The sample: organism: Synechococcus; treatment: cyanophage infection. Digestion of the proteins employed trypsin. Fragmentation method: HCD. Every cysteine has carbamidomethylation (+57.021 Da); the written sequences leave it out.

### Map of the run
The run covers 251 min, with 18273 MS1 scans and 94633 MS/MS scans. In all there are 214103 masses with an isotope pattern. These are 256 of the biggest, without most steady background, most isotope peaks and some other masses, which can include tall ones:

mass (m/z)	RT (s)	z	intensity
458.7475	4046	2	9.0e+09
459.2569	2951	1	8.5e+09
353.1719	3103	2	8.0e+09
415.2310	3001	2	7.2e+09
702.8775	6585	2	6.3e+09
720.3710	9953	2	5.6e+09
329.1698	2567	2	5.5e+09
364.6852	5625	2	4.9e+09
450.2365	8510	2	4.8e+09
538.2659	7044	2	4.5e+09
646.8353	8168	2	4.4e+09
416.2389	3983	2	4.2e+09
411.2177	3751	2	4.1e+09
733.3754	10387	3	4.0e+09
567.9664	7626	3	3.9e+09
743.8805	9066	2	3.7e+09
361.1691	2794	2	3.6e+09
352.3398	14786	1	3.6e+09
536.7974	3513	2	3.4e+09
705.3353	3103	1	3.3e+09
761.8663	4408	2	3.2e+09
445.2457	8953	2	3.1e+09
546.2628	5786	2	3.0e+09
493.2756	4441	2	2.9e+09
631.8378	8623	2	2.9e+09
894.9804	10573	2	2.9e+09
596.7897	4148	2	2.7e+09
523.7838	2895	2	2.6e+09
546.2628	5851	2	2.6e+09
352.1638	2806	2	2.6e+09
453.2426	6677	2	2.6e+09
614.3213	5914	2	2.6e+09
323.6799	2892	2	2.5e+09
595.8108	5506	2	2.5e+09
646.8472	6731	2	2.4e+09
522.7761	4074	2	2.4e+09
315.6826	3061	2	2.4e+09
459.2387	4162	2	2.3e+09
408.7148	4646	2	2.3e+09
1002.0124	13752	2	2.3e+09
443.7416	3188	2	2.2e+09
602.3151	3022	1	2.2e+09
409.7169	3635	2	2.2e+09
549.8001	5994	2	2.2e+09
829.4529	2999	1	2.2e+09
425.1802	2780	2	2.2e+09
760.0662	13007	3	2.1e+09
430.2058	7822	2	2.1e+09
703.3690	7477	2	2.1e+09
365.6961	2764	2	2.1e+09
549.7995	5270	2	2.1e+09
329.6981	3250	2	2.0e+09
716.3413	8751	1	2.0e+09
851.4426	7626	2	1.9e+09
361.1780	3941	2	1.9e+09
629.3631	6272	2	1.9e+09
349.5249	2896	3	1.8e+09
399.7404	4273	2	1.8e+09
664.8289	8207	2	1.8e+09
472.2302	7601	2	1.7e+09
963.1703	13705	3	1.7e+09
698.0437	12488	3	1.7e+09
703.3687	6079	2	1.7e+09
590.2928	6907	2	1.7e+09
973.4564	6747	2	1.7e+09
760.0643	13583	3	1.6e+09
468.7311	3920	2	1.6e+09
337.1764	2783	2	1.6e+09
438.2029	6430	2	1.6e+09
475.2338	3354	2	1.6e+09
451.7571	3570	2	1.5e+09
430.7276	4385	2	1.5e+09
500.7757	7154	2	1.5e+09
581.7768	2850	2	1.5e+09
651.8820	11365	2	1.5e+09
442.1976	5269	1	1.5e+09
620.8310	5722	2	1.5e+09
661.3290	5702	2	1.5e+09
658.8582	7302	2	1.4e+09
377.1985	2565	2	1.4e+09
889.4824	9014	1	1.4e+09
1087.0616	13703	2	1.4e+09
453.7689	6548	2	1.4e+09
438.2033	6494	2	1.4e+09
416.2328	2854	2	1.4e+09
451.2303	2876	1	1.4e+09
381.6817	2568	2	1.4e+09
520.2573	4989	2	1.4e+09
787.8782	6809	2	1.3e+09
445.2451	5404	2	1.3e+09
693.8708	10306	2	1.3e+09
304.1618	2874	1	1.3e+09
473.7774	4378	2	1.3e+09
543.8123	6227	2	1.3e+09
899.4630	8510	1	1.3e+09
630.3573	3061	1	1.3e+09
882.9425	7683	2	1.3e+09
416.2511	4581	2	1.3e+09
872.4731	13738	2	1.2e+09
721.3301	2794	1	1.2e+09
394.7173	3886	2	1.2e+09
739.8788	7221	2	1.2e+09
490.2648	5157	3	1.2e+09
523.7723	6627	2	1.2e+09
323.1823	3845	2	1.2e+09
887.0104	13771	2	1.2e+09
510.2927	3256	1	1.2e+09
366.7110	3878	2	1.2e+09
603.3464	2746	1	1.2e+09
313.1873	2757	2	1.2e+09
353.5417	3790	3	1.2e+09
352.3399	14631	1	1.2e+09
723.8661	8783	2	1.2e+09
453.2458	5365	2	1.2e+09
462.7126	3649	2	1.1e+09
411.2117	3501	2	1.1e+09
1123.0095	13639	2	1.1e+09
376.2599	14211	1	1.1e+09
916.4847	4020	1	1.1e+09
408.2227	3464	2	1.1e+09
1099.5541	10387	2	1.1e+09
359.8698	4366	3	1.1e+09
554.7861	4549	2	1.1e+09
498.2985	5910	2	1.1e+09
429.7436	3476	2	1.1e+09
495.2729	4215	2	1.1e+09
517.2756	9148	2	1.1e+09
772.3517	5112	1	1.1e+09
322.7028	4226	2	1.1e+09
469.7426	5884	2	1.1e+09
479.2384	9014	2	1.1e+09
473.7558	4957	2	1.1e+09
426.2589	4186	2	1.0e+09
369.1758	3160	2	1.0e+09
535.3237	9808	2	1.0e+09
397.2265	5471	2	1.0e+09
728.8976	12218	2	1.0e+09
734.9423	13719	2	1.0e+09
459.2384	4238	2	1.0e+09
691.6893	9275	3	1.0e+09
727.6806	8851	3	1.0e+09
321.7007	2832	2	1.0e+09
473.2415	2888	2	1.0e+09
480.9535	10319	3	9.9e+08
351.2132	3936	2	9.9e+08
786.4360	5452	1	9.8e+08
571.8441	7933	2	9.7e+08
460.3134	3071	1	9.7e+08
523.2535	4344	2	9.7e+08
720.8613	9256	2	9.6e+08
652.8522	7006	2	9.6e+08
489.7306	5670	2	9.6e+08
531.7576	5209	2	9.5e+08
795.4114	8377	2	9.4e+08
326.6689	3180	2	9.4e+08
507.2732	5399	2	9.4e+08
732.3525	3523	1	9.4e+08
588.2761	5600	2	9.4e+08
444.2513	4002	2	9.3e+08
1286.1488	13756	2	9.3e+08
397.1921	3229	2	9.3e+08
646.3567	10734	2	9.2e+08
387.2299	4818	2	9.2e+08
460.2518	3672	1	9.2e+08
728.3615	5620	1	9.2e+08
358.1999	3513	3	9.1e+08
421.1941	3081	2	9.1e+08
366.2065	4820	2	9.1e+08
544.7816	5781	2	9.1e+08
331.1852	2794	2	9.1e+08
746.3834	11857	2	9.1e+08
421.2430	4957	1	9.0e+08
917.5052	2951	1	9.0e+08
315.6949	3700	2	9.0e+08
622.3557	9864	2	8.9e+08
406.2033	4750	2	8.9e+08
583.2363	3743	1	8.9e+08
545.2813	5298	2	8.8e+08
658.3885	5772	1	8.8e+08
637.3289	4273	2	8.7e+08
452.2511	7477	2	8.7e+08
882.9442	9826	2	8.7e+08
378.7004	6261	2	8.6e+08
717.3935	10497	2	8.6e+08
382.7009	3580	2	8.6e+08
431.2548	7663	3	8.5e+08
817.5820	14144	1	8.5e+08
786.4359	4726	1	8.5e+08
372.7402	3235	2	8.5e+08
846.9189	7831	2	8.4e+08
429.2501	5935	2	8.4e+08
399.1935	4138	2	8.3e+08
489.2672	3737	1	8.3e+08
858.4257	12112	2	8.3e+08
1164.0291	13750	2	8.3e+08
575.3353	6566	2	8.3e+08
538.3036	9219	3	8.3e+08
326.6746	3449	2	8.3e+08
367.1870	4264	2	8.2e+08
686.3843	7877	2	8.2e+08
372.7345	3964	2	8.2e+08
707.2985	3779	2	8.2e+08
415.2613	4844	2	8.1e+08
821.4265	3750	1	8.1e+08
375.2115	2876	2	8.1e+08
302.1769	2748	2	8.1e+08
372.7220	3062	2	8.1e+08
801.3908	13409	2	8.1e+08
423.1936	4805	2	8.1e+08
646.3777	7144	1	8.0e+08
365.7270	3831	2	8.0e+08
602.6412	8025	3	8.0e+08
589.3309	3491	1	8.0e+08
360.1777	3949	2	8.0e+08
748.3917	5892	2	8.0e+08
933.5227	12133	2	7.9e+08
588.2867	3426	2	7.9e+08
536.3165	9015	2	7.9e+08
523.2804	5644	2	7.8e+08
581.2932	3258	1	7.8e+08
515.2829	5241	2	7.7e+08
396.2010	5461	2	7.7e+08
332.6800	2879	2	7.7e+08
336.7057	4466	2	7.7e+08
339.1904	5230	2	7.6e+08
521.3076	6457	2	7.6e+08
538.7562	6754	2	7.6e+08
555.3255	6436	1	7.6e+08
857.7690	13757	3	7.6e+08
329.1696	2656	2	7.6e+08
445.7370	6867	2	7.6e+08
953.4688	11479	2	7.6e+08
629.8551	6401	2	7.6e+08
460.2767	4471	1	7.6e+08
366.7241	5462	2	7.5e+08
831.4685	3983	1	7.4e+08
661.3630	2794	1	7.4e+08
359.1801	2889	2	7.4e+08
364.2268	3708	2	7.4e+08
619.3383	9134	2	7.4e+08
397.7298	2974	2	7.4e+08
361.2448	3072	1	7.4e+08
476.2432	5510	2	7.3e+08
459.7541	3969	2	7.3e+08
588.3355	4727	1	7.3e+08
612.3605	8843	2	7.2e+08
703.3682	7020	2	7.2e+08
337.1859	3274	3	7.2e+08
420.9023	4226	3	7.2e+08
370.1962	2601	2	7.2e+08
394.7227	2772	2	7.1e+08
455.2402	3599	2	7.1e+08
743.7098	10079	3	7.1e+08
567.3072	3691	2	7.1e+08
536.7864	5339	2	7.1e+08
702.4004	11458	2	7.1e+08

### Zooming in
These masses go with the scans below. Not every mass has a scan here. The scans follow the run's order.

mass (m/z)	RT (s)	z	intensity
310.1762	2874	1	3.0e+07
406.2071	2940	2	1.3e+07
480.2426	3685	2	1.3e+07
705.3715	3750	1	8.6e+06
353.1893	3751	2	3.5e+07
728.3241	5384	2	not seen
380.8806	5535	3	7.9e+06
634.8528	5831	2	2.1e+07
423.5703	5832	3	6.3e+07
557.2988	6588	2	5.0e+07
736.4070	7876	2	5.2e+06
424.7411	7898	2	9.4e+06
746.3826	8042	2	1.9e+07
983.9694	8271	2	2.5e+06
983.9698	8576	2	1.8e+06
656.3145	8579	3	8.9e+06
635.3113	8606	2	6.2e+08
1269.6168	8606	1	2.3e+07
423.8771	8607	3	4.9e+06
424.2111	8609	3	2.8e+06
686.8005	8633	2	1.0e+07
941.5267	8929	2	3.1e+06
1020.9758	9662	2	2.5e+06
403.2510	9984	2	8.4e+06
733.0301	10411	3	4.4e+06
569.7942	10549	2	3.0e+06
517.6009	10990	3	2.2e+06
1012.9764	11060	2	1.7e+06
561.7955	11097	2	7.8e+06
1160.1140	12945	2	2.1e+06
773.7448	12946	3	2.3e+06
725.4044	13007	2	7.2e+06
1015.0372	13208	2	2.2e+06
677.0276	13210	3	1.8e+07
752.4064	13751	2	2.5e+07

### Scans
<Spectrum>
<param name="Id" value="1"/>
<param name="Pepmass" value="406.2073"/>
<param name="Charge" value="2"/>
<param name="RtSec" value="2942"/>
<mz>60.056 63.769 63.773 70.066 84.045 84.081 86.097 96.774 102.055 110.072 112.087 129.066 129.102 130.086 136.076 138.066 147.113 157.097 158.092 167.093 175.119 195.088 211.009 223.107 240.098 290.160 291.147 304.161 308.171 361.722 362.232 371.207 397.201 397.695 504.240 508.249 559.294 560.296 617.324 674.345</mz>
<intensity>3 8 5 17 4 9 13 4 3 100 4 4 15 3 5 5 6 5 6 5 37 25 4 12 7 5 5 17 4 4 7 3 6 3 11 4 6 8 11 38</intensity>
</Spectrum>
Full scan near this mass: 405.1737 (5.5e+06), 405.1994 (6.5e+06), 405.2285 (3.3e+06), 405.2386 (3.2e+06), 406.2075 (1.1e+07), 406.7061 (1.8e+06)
Call: HGIAEER, probability 0.99
Explained peaks: 84.045 immonium E-H2O | 86.097 immonium L/I | 102.055 immonium E | 110.072 immonium H | 112.087 immonium R-NH3 | 158.092 y1-NH3 | 167.093 a2 | 175.119 y1 | 195.088 b2 | 290.160 b3-H2O | 304.161 y2 | 308.171 b3 | 397.201 precursor-H2O++ | 397.695 precursor-NH3++ | 504.240 y4 | 508.249 b5 | 617.324 y5 | 674.345 y6

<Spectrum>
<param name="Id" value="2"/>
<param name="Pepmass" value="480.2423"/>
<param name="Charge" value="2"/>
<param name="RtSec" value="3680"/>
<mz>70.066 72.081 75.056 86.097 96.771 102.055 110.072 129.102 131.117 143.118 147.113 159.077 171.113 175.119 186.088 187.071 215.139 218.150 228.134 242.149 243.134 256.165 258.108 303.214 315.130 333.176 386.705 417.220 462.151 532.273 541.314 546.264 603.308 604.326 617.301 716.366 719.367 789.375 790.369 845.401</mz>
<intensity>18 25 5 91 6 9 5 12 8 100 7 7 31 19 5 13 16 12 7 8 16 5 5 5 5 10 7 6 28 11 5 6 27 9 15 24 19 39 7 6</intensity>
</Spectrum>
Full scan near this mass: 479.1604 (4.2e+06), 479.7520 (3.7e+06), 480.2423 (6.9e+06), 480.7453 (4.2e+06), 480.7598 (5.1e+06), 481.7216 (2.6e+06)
Call: GLGEAAQN[Deamidated]AK, probability 0.95
Explained peaks: 86.097 immonium L/I | 102.055 immonium E | 129.102 y1-H2O | 143.118 a2 | 147.113 y1 | 159.077 int(GE-CO) | 171.113 b2 | 187.071 int(GE) | 218.150 y2 | 228.134 b3 | 258.108 int(GEA) | 315.130 int(AQN[Deamidated]) | 333.176 y3 | 532.273 y5 | 603.308 y6 | 789.375 y8

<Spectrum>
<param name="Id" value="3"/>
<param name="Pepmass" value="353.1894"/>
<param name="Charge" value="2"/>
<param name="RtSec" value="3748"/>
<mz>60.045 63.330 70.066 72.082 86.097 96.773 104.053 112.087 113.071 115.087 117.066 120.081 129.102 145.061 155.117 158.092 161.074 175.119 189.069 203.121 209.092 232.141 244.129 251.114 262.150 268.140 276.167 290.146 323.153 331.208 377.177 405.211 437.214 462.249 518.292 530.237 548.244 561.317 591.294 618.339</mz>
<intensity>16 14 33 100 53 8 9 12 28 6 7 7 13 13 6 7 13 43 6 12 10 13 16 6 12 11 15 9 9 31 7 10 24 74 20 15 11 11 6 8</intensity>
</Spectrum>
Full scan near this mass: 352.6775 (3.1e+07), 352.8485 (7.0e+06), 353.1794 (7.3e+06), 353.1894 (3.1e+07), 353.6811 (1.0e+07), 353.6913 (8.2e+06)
Call: SGVMVGR, probability 0.99
Explained peaks: 60.045 a1 | 72.082 immonium V | 104.053 immonium M | 112.087 immonium R-NH3 | 117.066 a2 | 145.061 b2 | 158.092 y1-NH3 | 175.119 y1 | 232.141 y2 | 244.129 b3 | 331.208 y3 | 462.249 y4 | 561.317 y5 | 618.339 y6

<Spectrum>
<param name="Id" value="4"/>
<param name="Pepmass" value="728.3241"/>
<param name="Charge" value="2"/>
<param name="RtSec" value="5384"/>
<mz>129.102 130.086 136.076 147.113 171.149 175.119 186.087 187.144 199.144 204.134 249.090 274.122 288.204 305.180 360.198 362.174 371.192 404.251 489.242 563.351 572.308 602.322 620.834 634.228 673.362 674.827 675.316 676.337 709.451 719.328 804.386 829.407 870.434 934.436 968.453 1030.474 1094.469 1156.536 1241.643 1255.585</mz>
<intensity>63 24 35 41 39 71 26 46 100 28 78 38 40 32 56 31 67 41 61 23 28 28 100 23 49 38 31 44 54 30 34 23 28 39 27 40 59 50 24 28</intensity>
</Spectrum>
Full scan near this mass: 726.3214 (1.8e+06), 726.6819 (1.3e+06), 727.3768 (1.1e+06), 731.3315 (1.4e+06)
Call: M[Oxidation]TLCNM[Oxidation]AIEGGAR, probability 0.99
Explained peaks: 175.119 y1 | 186.087 int(GGA) | 249.090 b2 | 360.198 y4 | 362.174 b3 | 371.192 int(AIEG) | 489.242 y5 | 602.322 y6 | 673.362 y7 | 934.436 y9 | 1030.474 y10-CH4SO | 1094.469 y10

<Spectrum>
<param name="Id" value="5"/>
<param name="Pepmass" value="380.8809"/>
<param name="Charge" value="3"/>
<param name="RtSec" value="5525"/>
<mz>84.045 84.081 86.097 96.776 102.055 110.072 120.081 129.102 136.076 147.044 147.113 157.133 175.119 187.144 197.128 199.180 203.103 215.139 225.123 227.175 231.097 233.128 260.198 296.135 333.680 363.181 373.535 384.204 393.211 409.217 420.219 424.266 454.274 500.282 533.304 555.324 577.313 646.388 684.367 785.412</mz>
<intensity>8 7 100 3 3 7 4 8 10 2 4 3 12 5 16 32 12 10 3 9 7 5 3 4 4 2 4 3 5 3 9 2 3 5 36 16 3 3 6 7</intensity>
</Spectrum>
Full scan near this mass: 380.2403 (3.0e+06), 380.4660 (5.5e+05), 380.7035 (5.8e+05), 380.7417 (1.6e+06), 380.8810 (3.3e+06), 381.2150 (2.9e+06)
Call: ELITETGHLK, probability 0.99
Explained peaks: 84.045 immonium E-H2O | 84.081 immonium K-NH3 | 86.097 immonium L/I | 102.055 a1 | 110.072 immonium H | 129.102 y1-H2O | 147.113 y1 | 199.180 int(LI-CO) | 203.103 int(TE-CO) | 215.139 a2 | 225.123 b2-H2O | 227.175 int(LI) | 231.097 int(TE) | 260.198 y2 | 296.135 int(TGH) | 333.680 y6-H2O++ | 384.204 y7-H2O++ | 393.211 y7++ | 409.217 int(TGHL) | 454.274 y4 | 555.324 y5 | 684.367 y6 | 785.412 y7

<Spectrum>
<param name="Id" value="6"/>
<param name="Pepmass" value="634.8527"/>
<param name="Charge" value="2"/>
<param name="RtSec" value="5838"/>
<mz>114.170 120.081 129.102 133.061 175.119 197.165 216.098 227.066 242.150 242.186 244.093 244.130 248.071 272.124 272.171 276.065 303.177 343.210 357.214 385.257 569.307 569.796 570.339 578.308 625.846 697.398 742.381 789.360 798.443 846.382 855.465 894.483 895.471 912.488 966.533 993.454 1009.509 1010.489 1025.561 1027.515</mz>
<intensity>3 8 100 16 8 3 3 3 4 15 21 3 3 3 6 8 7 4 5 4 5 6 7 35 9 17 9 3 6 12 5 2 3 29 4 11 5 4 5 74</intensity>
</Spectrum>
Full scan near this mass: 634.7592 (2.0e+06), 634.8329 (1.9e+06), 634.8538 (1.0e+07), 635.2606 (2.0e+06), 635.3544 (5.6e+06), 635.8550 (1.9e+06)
Call: IKN[Deamidated]GRADGLAPR, probability 0.90
Explained peaks: 175.119 y1 | 242.150 int(GLA) | 242.186 b2 | 244.093 int(ADG) | 244.130 int(KN[Deamidated]) | 272.171 y2 | 343.210 y3 | 357.214 b3 | 569.307 y11-H2O++ | 569.796 y11-NH3++ | 570.339 b5 | 578.308 y11++ | 625.846 precursor-H2O++ | 855.465 y8 | 894.483 y9-H2O | 895.471 y9-NH3 | 912.488 y9 | 1009.509 y10-H2O | 1010.489 y10-NH3 | 1027.515 y10

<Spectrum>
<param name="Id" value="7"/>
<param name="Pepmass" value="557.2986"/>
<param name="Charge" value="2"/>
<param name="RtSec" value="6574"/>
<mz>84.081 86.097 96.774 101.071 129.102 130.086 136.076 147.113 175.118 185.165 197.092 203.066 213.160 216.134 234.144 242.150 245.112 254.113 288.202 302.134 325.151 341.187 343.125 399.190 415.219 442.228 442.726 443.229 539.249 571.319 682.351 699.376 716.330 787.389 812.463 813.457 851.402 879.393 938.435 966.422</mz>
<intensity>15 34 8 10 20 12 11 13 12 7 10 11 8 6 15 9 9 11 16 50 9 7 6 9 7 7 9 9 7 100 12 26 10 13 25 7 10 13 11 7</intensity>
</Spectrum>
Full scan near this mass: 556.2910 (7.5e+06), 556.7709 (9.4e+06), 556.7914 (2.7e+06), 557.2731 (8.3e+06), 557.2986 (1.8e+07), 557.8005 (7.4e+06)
Call: SDVLQPGEIR, probability 0.99
Explained peaks: 86.097 immonium L/I | 101.071 immonium Q | 175.118 y1 | 185.165 int(VL-CO) | 203.066 b2 | 213.160 int(VL) | 242.150 int(LQ) | 288.202 y2 | 302.134 b3 | 341.187 y6-H2O++ | 415.219 b4 | 571.319 y5 | 682.351 y6-NH3 | 699.376 y6 | 812.463 y7

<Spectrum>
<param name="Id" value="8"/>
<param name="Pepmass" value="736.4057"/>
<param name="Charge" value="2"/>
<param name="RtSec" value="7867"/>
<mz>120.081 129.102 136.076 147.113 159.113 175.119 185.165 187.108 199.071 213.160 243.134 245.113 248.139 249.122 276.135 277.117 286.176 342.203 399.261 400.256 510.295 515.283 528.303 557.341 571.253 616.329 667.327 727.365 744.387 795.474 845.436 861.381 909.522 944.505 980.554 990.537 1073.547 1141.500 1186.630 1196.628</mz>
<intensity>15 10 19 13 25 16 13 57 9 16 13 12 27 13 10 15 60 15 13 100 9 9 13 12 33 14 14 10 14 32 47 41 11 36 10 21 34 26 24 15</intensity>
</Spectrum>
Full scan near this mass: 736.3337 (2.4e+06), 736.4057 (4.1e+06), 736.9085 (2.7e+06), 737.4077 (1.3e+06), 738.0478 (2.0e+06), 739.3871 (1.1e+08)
Call: SVVLEVTQTDPGVK, probability 0.99
Explained peaks: 129.102 y1-H2O | 147.113 y1 | 159.113 a2 | 185.165 int(VL-CO) | 187.108 b2 | 213.160 int(VL) | 243.134 int(LE) | 286.176 b3 | 342.203 int(VLE) | 399.261 b4 | 400.256 y4 | 510.295 b5-H2O | 515.283 y5 | 528.303 b5 | 616.329 y6 | 727.365 y7-NH3 | 744.387 y7 | 845.436 y8 | 944.505 y9 | 1073.547 y10 | 1186.630 y11

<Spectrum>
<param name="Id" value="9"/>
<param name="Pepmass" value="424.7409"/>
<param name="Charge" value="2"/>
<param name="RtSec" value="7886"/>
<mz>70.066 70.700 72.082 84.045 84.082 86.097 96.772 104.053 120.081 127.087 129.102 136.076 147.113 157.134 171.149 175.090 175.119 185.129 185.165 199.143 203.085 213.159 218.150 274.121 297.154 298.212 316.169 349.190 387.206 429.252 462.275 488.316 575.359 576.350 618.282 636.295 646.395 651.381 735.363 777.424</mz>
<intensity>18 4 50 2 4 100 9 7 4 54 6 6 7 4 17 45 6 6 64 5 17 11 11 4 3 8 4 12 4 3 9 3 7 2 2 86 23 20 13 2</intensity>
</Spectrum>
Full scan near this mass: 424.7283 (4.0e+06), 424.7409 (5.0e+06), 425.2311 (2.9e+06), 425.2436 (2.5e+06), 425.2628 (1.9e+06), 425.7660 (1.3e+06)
Call: AMALLMAK, probability 0.99
Explained peaks: 84.082 immonium K-NH3 | 86.097 immonium L/I | 104.053 immonium M | 129.102 y1-H2O | 147.113 y1 | 175.090 a2 | 203.085 b2 | 218.150 y2 | 274.121 b3 | 298.212 int(ALL) | 316.169 int(MAL) | 349.190 y3 | 387.206 b4 | 429.252 int(MALL) | 462.275 y4 | 575.359 y5 | 646.395 y6

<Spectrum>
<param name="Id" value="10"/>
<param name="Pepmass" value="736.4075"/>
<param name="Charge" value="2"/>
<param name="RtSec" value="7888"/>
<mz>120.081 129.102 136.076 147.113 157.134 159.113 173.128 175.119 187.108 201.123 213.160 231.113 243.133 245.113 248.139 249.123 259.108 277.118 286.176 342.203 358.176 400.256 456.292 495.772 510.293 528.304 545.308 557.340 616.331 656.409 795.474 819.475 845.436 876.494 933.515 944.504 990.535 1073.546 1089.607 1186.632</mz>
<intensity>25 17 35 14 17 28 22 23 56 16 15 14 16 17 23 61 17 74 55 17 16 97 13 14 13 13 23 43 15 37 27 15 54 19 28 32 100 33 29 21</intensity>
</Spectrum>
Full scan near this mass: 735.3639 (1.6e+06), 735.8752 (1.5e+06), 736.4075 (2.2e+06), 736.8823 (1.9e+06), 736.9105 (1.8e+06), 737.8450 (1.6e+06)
The same precursor as scan 8 and at about the same time. Shared peaks include scan 8's b5, y1, y4, y6, y8, y9, y10 and y11.
Call: SVVLEVTQTDPGVK, probability 0.99
Explained peaks: 129.102 y1-H2O | 147.113 y1 | 159.113 a2 | 187.108 b2 | 286.176 b3 | 342.203 int(VLE) | 400.256 y4 | 510.293 b5-H2O | 528.304 b5 | 616.331 y6 | 845.436 y8 | 944.504 y9 | 1073.546 y10 | 1186.632 y11

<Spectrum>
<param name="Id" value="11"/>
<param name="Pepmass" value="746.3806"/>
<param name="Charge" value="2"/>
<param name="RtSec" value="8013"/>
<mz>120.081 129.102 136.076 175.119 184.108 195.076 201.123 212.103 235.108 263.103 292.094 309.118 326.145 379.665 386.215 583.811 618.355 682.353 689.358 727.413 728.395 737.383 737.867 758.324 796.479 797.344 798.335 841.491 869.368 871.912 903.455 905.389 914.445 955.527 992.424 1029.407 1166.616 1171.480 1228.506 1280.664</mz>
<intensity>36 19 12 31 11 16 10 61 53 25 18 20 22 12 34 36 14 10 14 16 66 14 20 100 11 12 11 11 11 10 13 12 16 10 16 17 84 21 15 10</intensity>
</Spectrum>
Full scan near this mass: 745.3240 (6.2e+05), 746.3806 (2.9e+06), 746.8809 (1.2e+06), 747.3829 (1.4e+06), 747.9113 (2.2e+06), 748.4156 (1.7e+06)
Call: NPNPNNLPVELN[Deamidated]R, probability 0.90
Explained peaks: 175.119 y1 | 184.108 a2 | 195.076 b2-NH3 | 212.103 b2 | 309.118 b3-NH3 | 326.145 b3 | 583.811 y10++ | 689.358 y12++ | 728.395 y6 | 737.383 precursor-H2O++ | 737.867 precursor-NH3++ | 841.491 y7 | 955.527 y8 | 1166.616 y10 | 1280.664 y11

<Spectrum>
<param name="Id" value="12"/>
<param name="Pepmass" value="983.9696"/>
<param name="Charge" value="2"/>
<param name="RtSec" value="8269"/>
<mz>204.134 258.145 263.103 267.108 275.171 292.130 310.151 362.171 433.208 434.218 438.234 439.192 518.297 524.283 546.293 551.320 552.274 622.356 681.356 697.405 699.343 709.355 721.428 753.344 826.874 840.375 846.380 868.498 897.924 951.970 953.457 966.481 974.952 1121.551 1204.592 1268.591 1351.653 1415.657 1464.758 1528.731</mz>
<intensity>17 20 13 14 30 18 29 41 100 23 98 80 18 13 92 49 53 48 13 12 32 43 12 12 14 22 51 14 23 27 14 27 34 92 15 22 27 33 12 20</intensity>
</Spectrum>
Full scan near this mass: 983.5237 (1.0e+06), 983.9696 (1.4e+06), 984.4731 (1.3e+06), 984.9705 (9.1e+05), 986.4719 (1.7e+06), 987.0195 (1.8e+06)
Call: unknown

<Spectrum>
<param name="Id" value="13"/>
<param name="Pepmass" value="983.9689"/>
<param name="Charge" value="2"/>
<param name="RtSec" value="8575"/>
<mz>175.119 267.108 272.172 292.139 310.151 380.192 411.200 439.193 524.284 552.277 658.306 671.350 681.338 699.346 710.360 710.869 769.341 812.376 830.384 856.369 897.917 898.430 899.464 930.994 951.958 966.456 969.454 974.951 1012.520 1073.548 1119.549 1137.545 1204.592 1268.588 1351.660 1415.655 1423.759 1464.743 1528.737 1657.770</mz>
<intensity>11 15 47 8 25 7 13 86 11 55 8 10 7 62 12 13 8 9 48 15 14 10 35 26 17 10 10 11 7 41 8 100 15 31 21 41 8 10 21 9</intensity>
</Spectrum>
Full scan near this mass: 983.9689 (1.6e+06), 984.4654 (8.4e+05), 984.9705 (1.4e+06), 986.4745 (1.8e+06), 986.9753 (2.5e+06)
Call: unknown

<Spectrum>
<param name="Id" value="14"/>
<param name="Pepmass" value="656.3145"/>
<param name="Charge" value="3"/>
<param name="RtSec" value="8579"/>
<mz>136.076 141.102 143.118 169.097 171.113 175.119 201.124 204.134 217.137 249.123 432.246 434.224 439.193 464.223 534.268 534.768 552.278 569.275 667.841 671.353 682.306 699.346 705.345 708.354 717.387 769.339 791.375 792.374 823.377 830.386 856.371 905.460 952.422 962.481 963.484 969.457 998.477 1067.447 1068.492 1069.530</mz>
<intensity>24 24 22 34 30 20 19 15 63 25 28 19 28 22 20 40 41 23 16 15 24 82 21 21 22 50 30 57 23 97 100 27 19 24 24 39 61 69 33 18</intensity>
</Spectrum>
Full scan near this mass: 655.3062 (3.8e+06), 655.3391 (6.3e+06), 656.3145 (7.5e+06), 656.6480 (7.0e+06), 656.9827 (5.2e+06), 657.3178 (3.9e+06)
Call: unidentified

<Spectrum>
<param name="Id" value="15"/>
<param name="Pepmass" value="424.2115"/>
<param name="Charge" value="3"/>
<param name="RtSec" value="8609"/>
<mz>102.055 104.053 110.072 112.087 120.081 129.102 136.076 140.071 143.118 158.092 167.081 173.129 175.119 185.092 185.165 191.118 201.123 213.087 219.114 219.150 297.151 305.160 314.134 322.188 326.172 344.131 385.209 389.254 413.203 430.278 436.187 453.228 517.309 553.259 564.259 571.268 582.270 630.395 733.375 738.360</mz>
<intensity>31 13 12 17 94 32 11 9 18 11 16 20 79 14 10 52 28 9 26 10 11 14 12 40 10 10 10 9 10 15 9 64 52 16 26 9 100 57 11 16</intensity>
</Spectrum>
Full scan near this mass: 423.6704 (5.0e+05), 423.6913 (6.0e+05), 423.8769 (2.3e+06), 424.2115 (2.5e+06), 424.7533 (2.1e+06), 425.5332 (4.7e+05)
Call: ETTVTGVEMFR isolated at M+1, probability 0.99
Explained peaks: 102.055 a1 | 104.053 immonium M | 112.087 immonium R-NH3 | 120.081 immonium F | 158.092 y1-NH3 | 173.129 int(TV-CO) | 175.119 y1 | 201.123 int(TV) | 213.087 b2-H2O | 305.160 y2-NH3 | 314.134 b3-H2O | 322.188 y2 | 413.203 b4-H2O | 453.228 y3 | 564.259 y4-H2O | 571.268 b6-H2O | 582.270 y4 | 738.360 y6

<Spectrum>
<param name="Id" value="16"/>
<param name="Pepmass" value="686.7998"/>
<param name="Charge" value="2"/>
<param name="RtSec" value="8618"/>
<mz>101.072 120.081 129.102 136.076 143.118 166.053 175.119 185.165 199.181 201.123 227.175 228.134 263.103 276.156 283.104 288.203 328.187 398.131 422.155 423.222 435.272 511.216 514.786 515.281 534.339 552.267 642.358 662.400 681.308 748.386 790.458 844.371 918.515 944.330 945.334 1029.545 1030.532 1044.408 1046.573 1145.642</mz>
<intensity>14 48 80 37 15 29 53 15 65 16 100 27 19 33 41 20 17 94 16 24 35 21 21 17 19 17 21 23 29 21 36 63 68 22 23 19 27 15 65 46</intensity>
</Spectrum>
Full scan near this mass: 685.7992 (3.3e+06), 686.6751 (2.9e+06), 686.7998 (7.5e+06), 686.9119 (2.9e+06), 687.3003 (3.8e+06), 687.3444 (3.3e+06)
Call: EGNDLYEEFKE, probability 0.99
Explained peaks: 120.081 immonium F | 136.076 immonium Y | 276.156 y2 | 283.104 b3-H2O | 398.131 b4-H2O | 422.155 int(YEE) | 423.222 y3 | 511.216 b5-H2O | 552.267 y4 | 681.308 y5 | 844.371 y6

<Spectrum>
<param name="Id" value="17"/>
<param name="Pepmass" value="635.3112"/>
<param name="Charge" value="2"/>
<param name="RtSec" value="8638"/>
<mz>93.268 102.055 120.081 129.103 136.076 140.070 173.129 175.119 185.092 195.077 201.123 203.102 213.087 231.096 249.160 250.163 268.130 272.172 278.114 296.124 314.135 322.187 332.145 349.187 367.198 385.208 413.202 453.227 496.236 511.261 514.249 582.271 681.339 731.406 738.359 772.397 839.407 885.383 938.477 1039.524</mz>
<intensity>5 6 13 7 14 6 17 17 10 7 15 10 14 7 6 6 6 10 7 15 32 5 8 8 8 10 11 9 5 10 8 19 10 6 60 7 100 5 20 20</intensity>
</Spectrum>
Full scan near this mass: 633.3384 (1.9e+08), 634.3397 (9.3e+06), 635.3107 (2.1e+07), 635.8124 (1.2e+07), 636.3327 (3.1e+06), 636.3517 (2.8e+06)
Call: ETTVTGVEMFR, probability 0.99
Explained peaks: 102.055 a1 | 120.081 immonium F | 173.129 int(TV-CO) | 175.119 y1 | 201.123 int(TV) | 203.102 a2 | 213.087 b2-H2O | 231.096 b2 | 314.135 b3-H2O | 322.187 y2 | 332.145 b3 | 413.202 b4-H2O | 453.227 y3 | 511.261 y9-H2O++ | 514.249 b5-H2O | 582.271 y4 | 681.339 y5 | 738.359 y6 | 839.407 y7 | 938.477 y8 | 1039.524 y9

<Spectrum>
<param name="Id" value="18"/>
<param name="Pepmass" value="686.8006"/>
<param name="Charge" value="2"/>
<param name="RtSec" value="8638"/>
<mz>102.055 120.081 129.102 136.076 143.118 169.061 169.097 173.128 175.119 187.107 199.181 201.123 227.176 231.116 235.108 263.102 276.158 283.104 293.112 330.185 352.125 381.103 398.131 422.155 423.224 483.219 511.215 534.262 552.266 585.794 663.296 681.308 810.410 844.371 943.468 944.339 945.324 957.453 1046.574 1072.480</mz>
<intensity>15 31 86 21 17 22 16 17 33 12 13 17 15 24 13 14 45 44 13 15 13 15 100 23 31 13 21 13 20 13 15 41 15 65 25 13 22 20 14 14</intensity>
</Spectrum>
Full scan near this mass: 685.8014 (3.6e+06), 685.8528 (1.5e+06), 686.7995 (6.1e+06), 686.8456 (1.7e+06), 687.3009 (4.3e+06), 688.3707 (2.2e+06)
The same precursor as scan 16 and at about the same time. The peaks in common include scan 16's y2, y3, y4, y5 and y6.
Call: EGNDLYEEFKE, probability 0.99
Explained peaks: 102.055 a1 | 120.081 immonium F | 136.076 immonium Y | 169.061 b2-H2O | 276.158 y2 | 283.104 b3-H2O | 293.112 int(YE) | 398.131 b4-H2O | 422.155 int(YEE) | 423.224 y3 | 511.215 b5-H2O | 534.262 y4-H2O | 552.266 y4 | 663.296 y5-H2O | 681.308 y5 | 844.371 y6 | 957.453 y7 | 1072.480 y8

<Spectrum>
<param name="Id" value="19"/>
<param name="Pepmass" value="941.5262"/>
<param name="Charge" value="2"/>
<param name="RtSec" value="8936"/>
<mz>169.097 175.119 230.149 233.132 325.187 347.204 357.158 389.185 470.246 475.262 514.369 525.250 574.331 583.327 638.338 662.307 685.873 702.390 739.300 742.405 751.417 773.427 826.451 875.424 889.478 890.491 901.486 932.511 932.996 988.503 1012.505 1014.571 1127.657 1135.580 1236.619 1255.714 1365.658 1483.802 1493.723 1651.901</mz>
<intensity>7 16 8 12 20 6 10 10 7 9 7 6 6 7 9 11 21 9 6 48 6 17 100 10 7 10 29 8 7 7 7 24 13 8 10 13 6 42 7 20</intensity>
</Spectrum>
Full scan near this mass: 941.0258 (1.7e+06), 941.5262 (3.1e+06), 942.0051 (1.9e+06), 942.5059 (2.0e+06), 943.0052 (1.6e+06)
Call: no reliable match
Part of the spectrum fits: M[Oxidation]IQQETFLNVADNSGAK, charge 2, m/z 941.46; its peaks: 389.185 b3 | 662.307 y7 | 875.424 y9 | 988.503 y10 | 1135.580 y11 | 1236.619 y12 | 1365.658 y13 | 1493.723 y14

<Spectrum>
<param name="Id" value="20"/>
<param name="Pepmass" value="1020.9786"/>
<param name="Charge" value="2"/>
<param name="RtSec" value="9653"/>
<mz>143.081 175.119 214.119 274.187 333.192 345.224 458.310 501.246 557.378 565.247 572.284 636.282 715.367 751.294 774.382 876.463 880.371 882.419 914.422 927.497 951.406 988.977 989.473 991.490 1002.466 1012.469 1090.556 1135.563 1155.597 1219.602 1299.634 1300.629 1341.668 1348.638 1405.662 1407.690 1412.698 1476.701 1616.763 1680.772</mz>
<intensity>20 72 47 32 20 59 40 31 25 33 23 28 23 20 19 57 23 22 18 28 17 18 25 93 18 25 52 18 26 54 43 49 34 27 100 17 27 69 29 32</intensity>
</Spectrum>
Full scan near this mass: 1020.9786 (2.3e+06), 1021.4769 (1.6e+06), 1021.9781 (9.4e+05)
Call: AASFGMAGEEVDGM[Oxidation]DVLAVR, probability 0.99
Explained peaks: 143.081 b2 | 175.119 y1 | 274.187 y2 | 345.224 y3 | 458.310 y4 | 557.378 y5 | 565.247 b6 | 636.282 b7 | 876.463 y8 | 927.497 y9-CH4SO | 988.977 precursor-CH4SO++ | 989.473 precursor-CH4SO++ M+1 | 991.490 y9 | 1012.469 precursor-NH3++ | 1090.556 y10 | 1155.597 y11-CH4SO | 1219.602 y11 | 1341.668 y13-CH4SO | 1348.638 y12 | 1405.662 y13 | 1412.698 y14-CH4SO | 1476.701 y14

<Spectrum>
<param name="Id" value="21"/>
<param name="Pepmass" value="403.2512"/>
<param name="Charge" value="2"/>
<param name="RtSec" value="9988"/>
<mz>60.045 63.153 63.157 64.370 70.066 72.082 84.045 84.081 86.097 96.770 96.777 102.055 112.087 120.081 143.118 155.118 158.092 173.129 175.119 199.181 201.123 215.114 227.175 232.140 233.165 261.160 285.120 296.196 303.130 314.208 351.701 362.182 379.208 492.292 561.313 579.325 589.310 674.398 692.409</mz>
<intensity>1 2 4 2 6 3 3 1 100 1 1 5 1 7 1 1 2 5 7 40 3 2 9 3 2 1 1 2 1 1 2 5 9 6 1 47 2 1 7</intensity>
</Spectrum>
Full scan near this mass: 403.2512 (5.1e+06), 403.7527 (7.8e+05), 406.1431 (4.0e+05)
Call: LLSIFGR, probability 0.99
Explained peaks: 60.045 immonium S | 86.097 immonium L/I | 112.087 immonium R-NH3 | 120.081 immonium F | 158.092 y1-NH3 | 173.129 int(LS-CO) | 175.119 y1 | 199.181 a2 | 201.123 int(LS) | 215.114 y2-NH3 | 227.175 b2 | 232.140 y2 | 233.165 int(IF-CO) | 261.160 int(IF) | 296.196 b3-H2O | 314.208 b3 | 362.182 y3-NH3 | 379.208 y3 | 492.292 y4 | 561.313 y5-H2O | 579.325 y5 | 674.398 y6-H2O | 692.409 y6

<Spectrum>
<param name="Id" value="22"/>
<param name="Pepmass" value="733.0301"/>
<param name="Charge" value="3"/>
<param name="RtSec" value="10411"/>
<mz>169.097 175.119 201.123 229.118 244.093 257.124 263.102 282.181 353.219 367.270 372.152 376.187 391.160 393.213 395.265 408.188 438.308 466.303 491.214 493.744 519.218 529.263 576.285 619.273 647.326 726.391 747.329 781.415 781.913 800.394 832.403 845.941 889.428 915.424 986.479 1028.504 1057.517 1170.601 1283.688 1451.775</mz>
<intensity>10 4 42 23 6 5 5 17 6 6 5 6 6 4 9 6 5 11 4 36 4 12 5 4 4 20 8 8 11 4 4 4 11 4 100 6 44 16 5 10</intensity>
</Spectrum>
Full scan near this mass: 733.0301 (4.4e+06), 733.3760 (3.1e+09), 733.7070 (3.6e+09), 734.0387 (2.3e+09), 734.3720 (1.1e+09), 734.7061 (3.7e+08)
Call: unidentified

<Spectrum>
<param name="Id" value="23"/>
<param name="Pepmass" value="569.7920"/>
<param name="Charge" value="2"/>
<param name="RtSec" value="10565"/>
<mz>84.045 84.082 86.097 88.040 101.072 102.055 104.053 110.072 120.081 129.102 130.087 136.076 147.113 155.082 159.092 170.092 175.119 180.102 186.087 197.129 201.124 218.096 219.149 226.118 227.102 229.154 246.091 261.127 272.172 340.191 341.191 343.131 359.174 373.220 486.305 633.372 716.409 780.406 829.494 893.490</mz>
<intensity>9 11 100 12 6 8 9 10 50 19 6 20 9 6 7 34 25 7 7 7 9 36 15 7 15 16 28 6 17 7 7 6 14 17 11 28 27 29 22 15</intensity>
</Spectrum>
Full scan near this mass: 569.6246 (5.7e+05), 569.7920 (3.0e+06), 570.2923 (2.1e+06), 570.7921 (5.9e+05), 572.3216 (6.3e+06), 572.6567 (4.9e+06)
Call: NMIM[Oxidation]FLTPR, probability 0.99
Explained peaks: 86.097 immonium L/I | 104.053 immonium M | 120.081 immonium F | 175.119 y1 | 218.096 a2 | 246.091 b2 | 261.127 int(IM[Oxidation]) | 272.172 y2 | 359.174 b3 | 373.220 y3 | 486.305 y4 | 633.372 y5 | 716.409 y6-CH4SO | 780.406 y6 | 829.494 y7-CH4SO | 893.490 y7

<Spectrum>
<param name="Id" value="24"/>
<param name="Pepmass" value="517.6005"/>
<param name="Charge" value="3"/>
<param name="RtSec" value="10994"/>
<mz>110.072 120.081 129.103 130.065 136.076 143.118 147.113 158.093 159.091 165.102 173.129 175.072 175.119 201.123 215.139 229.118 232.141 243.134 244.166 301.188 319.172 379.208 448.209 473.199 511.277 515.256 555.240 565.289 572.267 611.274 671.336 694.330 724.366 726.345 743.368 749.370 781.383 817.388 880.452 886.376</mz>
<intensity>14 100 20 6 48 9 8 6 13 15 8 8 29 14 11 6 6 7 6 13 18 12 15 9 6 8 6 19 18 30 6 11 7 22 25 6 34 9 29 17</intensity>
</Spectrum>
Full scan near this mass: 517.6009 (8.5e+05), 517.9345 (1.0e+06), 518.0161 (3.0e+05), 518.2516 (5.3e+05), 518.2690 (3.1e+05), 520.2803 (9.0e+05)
Call: no reliable match

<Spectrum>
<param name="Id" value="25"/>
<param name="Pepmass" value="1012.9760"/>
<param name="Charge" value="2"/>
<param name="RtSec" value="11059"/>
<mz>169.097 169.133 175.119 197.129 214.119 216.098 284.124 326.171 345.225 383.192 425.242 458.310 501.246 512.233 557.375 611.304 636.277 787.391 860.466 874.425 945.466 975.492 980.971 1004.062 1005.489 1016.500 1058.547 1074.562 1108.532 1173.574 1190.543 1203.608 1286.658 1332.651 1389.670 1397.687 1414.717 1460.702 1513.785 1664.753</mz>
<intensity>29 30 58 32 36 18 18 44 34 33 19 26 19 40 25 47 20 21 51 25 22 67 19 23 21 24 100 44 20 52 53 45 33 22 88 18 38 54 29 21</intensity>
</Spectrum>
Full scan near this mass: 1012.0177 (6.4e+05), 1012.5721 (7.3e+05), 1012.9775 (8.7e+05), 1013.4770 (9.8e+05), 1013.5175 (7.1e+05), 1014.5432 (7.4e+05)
Against scan 20, this peptide measures about 16.01 Da lighter. The peaks in common include that scan's b7, y1, y3, y4 and y5. Shifted by that mass: scan 20's y8 to 860.466, y9 to 975.492, y10 to 1074.562, y11 to 1203.608, y12 to 1332.651.
Call: AASFGMAGEEVDGMDVLAVR, probability 0.99
Explained peaks: 175.119 y1 | 345.225 y3 | 458.310 y4 | 557.375 y5 | 636.277 b7 | 860.466 y8 | 975.492 y9 | 1074.562 y10 | 1203.608 y11 | 1332.651 y12 | 1389.670 y13 | 1460.702 y14

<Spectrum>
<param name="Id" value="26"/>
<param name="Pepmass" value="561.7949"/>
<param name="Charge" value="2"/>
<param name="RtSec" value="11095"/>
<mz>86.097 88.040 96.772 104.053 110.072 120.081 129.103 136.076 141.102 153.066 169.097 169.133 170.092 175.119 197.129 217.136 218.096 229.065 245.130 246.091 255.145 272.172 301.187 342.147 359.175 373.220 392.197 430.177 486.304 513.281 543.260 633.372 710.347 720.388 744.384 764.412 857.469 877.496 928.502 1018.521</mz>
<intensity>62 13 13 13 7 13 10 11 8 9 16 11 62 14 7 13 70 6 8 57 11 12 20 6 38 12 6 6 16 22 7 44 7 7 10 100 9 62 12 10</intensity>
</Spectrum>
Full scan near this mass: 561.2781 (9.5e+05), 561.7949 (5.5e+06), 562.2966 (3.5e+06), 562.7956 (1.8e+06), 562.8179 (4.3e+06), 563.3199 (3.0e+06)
Against scan 23, the neutral mass is about 15.99 Da lighter. Shared peaks include scan 23's b2, b3, y1, y2, y3, y4 and y5. Shifted by that mass: that scan's y6 to 764.412, y7 to 877.496.
Call: NMIMFLTPR, probability 0.99
Explained peaks: 86.097 immonium L/I | 104.053 immonium M | 120.081 immonium F | 175.119 y1 | 217.136 int(MI-CO) | 218.096 a2 | 229.065 b2-NH3 | 245.130 int(MI) | 246.091 b2 | 255.145 y2-NH3 | 272.172 y2 | 342.147 b3-NH3 | 359.175 b3 | 373.220 y3 | 392.197 int(IMF) | 486.304 y4 | 633.372 y5 | 764.412 y6 | 877.496 y7

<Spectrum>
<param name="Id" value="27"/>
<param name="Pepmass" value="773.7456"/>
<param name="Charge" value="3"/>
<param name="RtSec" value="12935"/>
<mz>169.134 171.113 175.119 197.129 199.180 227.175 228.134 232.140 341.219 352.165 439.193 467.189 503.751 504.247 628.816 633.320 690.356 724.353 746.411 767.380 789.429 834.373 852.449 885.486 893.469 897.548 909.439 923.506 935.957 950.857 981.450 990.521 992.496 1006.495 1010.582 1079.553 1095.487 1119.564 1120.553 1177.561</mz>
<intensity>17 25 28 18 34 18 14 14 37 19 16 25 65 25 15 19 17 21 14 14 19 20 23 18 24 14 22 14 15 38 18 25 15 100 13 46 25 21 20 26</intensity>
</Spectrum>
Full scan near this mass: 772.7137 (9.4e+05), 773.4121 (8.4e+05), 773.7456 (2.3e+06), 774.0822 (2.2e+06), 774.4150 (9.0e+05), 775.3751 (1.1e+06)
Call: IINITSVVGLMGNPGQANYSAAK isolated at M+1, probability 0.90
Explained peaks: 199.180 a2 | 227.175 b2 | 341.219 b3 | 503.751 y10++ | 897.548 b9 | 909.439 y9 | 1006.495 y10 | 1177.561 y12

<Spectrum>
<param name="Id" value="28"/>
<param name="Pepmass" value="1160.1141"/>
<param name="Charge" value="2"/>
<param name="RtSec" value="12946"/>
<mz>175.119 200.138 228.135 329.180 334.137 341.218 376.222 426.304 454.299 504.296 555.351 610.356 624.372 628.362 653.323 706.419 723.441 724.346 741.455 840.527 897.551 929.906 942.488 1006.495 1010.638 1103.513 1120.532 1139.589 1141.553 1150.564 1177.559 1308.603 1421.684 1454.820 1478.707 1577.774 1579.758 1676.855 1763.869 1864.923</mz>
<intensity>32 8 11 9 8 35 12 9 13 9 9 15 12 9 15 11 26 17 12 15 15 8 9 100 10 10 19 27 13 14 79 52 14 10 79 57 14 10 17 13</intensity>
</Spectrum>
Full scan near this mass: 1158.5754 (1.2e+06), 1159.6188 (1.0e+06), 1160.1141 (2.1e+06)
Call: IINITSVVGLMGNPGQANYSAAK isolated at M+1, probability 0.99
Explained peaks: 200.138 y2-H2O | 228.135 int(IN) | 329.180 int(NIT) | 341.218 b3 | 376.222 y4 | 454.299 b4 | 555.351 b5 | 624.372 b6-H2O | 653.323 y6 | 723.441 b7-H2O | 741.455 b7 | 840.527 b8 | 897.551 b9 | 1006.495 y10 | 1010.638 b10 | 1103.513 y11-NH3 | 1120.532 y11 | 1177.559 y12 | 1308.603 y13 | 1421.684 y14 | 1478.707 y15 | 1577.774 y16 | 1676.855 y17 | 1763.869 y18 | 1864.923 y19

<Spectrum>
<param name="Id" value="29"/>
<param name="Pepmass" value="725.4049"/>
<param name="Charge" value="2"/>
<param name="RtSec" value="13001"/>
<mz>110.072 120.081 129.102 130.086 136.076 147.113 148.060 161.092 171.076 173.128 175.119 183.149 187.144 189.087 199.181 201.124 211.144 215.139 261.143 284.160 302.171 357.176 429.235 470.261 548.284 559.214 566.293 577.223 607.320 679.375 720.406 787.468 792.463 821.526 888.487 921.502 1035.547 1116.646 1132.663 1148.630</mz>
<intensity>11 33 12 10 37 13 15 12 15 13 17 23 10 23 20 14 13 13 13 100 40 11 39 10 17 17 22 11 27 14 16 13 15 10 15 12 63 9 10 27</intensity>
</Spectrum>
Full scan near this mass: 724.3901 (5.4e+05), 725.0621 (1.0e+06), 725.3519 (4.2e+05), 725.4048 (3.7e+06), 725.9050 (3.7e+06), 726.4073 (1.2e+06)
Call: STLINELLHPALE, probability 0.99
Explained peaks: 110.072 immonium H | 148.060 y1 | 161.092 a2 | 171.076 b2-H2O | 187.144 int(TL-CO) | 189.087 b2 | 215.139 int(TL) | 261.143 y2 | 284.160 b3-H2O | 302.171 b3 | 357.176 int(INE) | 429.235 y4 | 470.261 int(LINE) | 548.284 y5-H2O | 566.293 y5 | 679.375 y6 | 792.463 y7 | 921.502 y8 | 1035.547 y9 | 1148.630 y10

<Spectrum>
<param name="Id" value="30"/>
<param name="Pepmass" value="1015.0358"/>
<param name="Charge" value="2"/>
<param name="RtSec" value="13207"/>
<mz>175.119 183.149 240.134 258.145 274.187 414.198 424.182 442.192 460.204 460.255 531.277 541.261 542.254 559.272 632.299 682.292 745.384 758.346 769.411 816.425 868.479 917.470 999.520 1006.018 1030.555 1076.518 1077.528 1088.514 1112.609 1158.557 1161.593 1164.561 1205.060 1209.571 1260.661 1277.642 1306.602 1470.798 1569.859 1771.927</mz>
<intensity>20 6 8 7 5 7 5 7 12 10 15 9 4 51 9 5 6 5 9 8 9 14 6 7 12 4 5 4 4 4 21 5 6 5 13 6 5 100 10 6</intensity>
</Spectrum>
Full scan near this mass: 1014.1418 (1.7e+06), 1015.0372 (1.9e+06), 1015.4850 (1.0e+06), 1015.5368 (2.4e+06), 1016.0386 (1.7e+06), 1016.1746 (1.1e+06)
Call: KESDVPIVMLTALGDVADR, probability 0.99
Explained peaks: 175.119 y1 | 240.134 b2-H2O | 258.145 b2 | 442.192 b4-H2O | 460.204 b4 | 460.255 y4 | 531.277 a5 | 541.261 b5-H2O | 559.272 b5 | 632.299 y6 | 745.384 y7 | 769.411 b7 | 816.425 y8 | 868.479 b8 | 917.470 y9 | 999.520 b9 | 1030.555 y10 | 1112.609 b10 | 1161.593 y11 | 1260.661 y12 | 1470.798 y14 | 1569.859 y15 | 1771.927 y17

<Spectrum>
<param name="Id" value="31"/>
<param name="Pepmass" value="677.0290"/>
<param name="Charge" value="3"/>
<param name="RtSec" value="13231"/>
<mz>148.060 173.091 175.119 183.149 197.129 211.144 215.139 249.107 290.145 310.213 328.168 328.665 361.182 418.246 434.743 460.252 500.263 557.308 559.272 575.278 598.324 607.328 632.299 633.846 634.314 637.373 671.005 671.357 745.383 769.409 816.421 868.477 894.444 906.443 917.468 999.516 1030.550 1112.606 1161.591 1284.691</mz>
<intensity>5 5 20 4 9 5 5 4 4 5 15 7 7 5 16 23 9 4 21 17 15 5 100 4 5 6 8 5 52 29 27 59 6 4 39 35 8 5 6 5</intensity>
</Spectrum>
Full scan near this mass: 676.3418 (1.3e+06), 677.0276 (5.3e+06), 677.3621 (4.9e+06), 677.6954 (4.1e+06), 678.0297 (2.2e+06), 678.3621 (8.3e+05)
The same neutral mass as scan 30, in a different charge state and at about the same time. The peaks in common include that scan's y1, y4, y6, y7, y8, y9, y10 and y11.
Call: KESDVPIVMLTALGDVADR, probability 0.99
Explained peaks: 173.091 b3++ | 175.119 y1 | 183.149 int(PI-CO) | 197.129 int(VP) | 211.144 int(PI) | 215.139 int(LT) | 290.145 y2 | 310.213 int(VPI) | 328.665 b6++ | 361.182 y3 | 434.743 b8++ | 460.252 y4 | 500.263 b9++ | 559.272 b5 | 575.278 y5 | 598.324 b11-H2O++ | 607.328 b11++ | 632.299 y6 | 633.846 b12-H2O++ | 745.383 y7 | 769.409 b7 | 816.421 y8 | 868.477 b8 | 917.468 y9 | 999.516 b9 | 1030.550 y10 | 1112.606 b10 | 1161.591 y11 | 1284.691 b12

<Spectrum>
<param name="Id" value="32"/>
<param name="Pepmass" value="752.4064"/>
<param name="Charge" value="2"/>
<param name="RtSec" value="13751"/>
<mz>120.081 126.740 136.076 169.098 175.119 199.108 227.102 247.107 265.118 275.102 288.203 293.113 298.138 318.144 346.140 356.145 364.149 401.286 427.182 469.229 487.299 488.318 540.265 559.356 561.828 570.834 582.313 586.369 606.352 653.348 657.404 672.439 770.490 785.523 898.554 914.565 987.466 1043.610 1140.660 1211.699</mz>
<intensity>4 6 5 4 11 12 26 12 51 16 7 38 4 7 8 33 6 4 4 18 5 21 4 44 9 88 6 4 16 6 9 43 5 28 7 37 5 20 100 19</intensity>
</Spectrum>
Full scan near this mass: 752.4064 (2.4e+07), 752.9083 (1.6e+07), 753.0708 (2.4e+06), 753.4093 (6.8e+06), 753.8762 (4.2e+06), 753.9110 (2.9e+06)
Call: unidentified

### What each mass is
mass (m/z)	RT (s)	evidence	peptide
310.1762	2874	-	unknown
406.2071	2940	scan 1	HGIAEER
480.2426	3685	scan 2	GLGEAAQN[Deamidated]AK
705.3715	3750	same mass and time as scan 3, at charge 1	SGVMVGR
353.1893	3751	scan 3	SGVMVGR
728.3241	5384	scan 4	M[Oxidation]TLCNM[Oxidation]AIEGGAR
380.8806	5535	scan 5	ELITETGHLK
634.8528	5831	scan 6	IKN[Deamidated]GRADGLAPR
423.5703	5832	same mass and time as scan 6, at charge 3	IKN[Deamidated]GRADGLAPR
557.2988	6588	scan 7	SDVLQPGEIR
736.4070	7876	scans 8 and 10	SVVLEVTQTDPGVK
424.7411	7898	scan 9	AMALLMAK
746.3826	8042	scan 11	NPNPNNLPVELN[Deamidated]R
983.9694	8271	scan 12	unknown
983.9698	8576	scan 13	unknown
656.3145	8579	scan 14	unknown
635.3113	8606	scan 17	ETTVTGVEMFR
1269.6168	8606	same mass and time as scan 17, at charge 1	ETTVTGVEMFR
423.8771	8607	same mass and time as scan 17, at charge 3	ETTVTGVEMFR
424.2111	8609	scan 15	ETTVTGVEMFR isolated at M+1
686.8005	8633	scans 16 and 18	EGNDLYEEFKE
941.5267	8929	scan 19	unknown
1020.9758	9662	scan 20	AASFGMAGEEVDGM[Oxidation]DVLAVR
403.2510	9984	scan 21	LLSIFGR
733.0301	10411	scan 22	unknown
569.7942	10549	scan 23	NMIM[Oxidation]FLTPR
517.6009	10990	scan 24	unknown
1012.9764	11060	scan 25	AASFGMAGEEVDGMDVLAVR
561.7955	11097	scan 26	NMIMFLTPR
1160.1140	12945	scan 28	IINITSVVGLMGNPGQANYSAAK isolated at M+1
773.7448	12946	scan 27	IINITSVVGLMGNPGQANYSAAK isolated at M+1
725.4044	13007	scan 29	STLINELLHPALE
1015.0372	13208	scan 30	KESDVPIVMLTALGDVADR
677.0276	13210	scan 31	KESDVPIVMLTALGDVADR
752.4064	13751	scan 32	unknown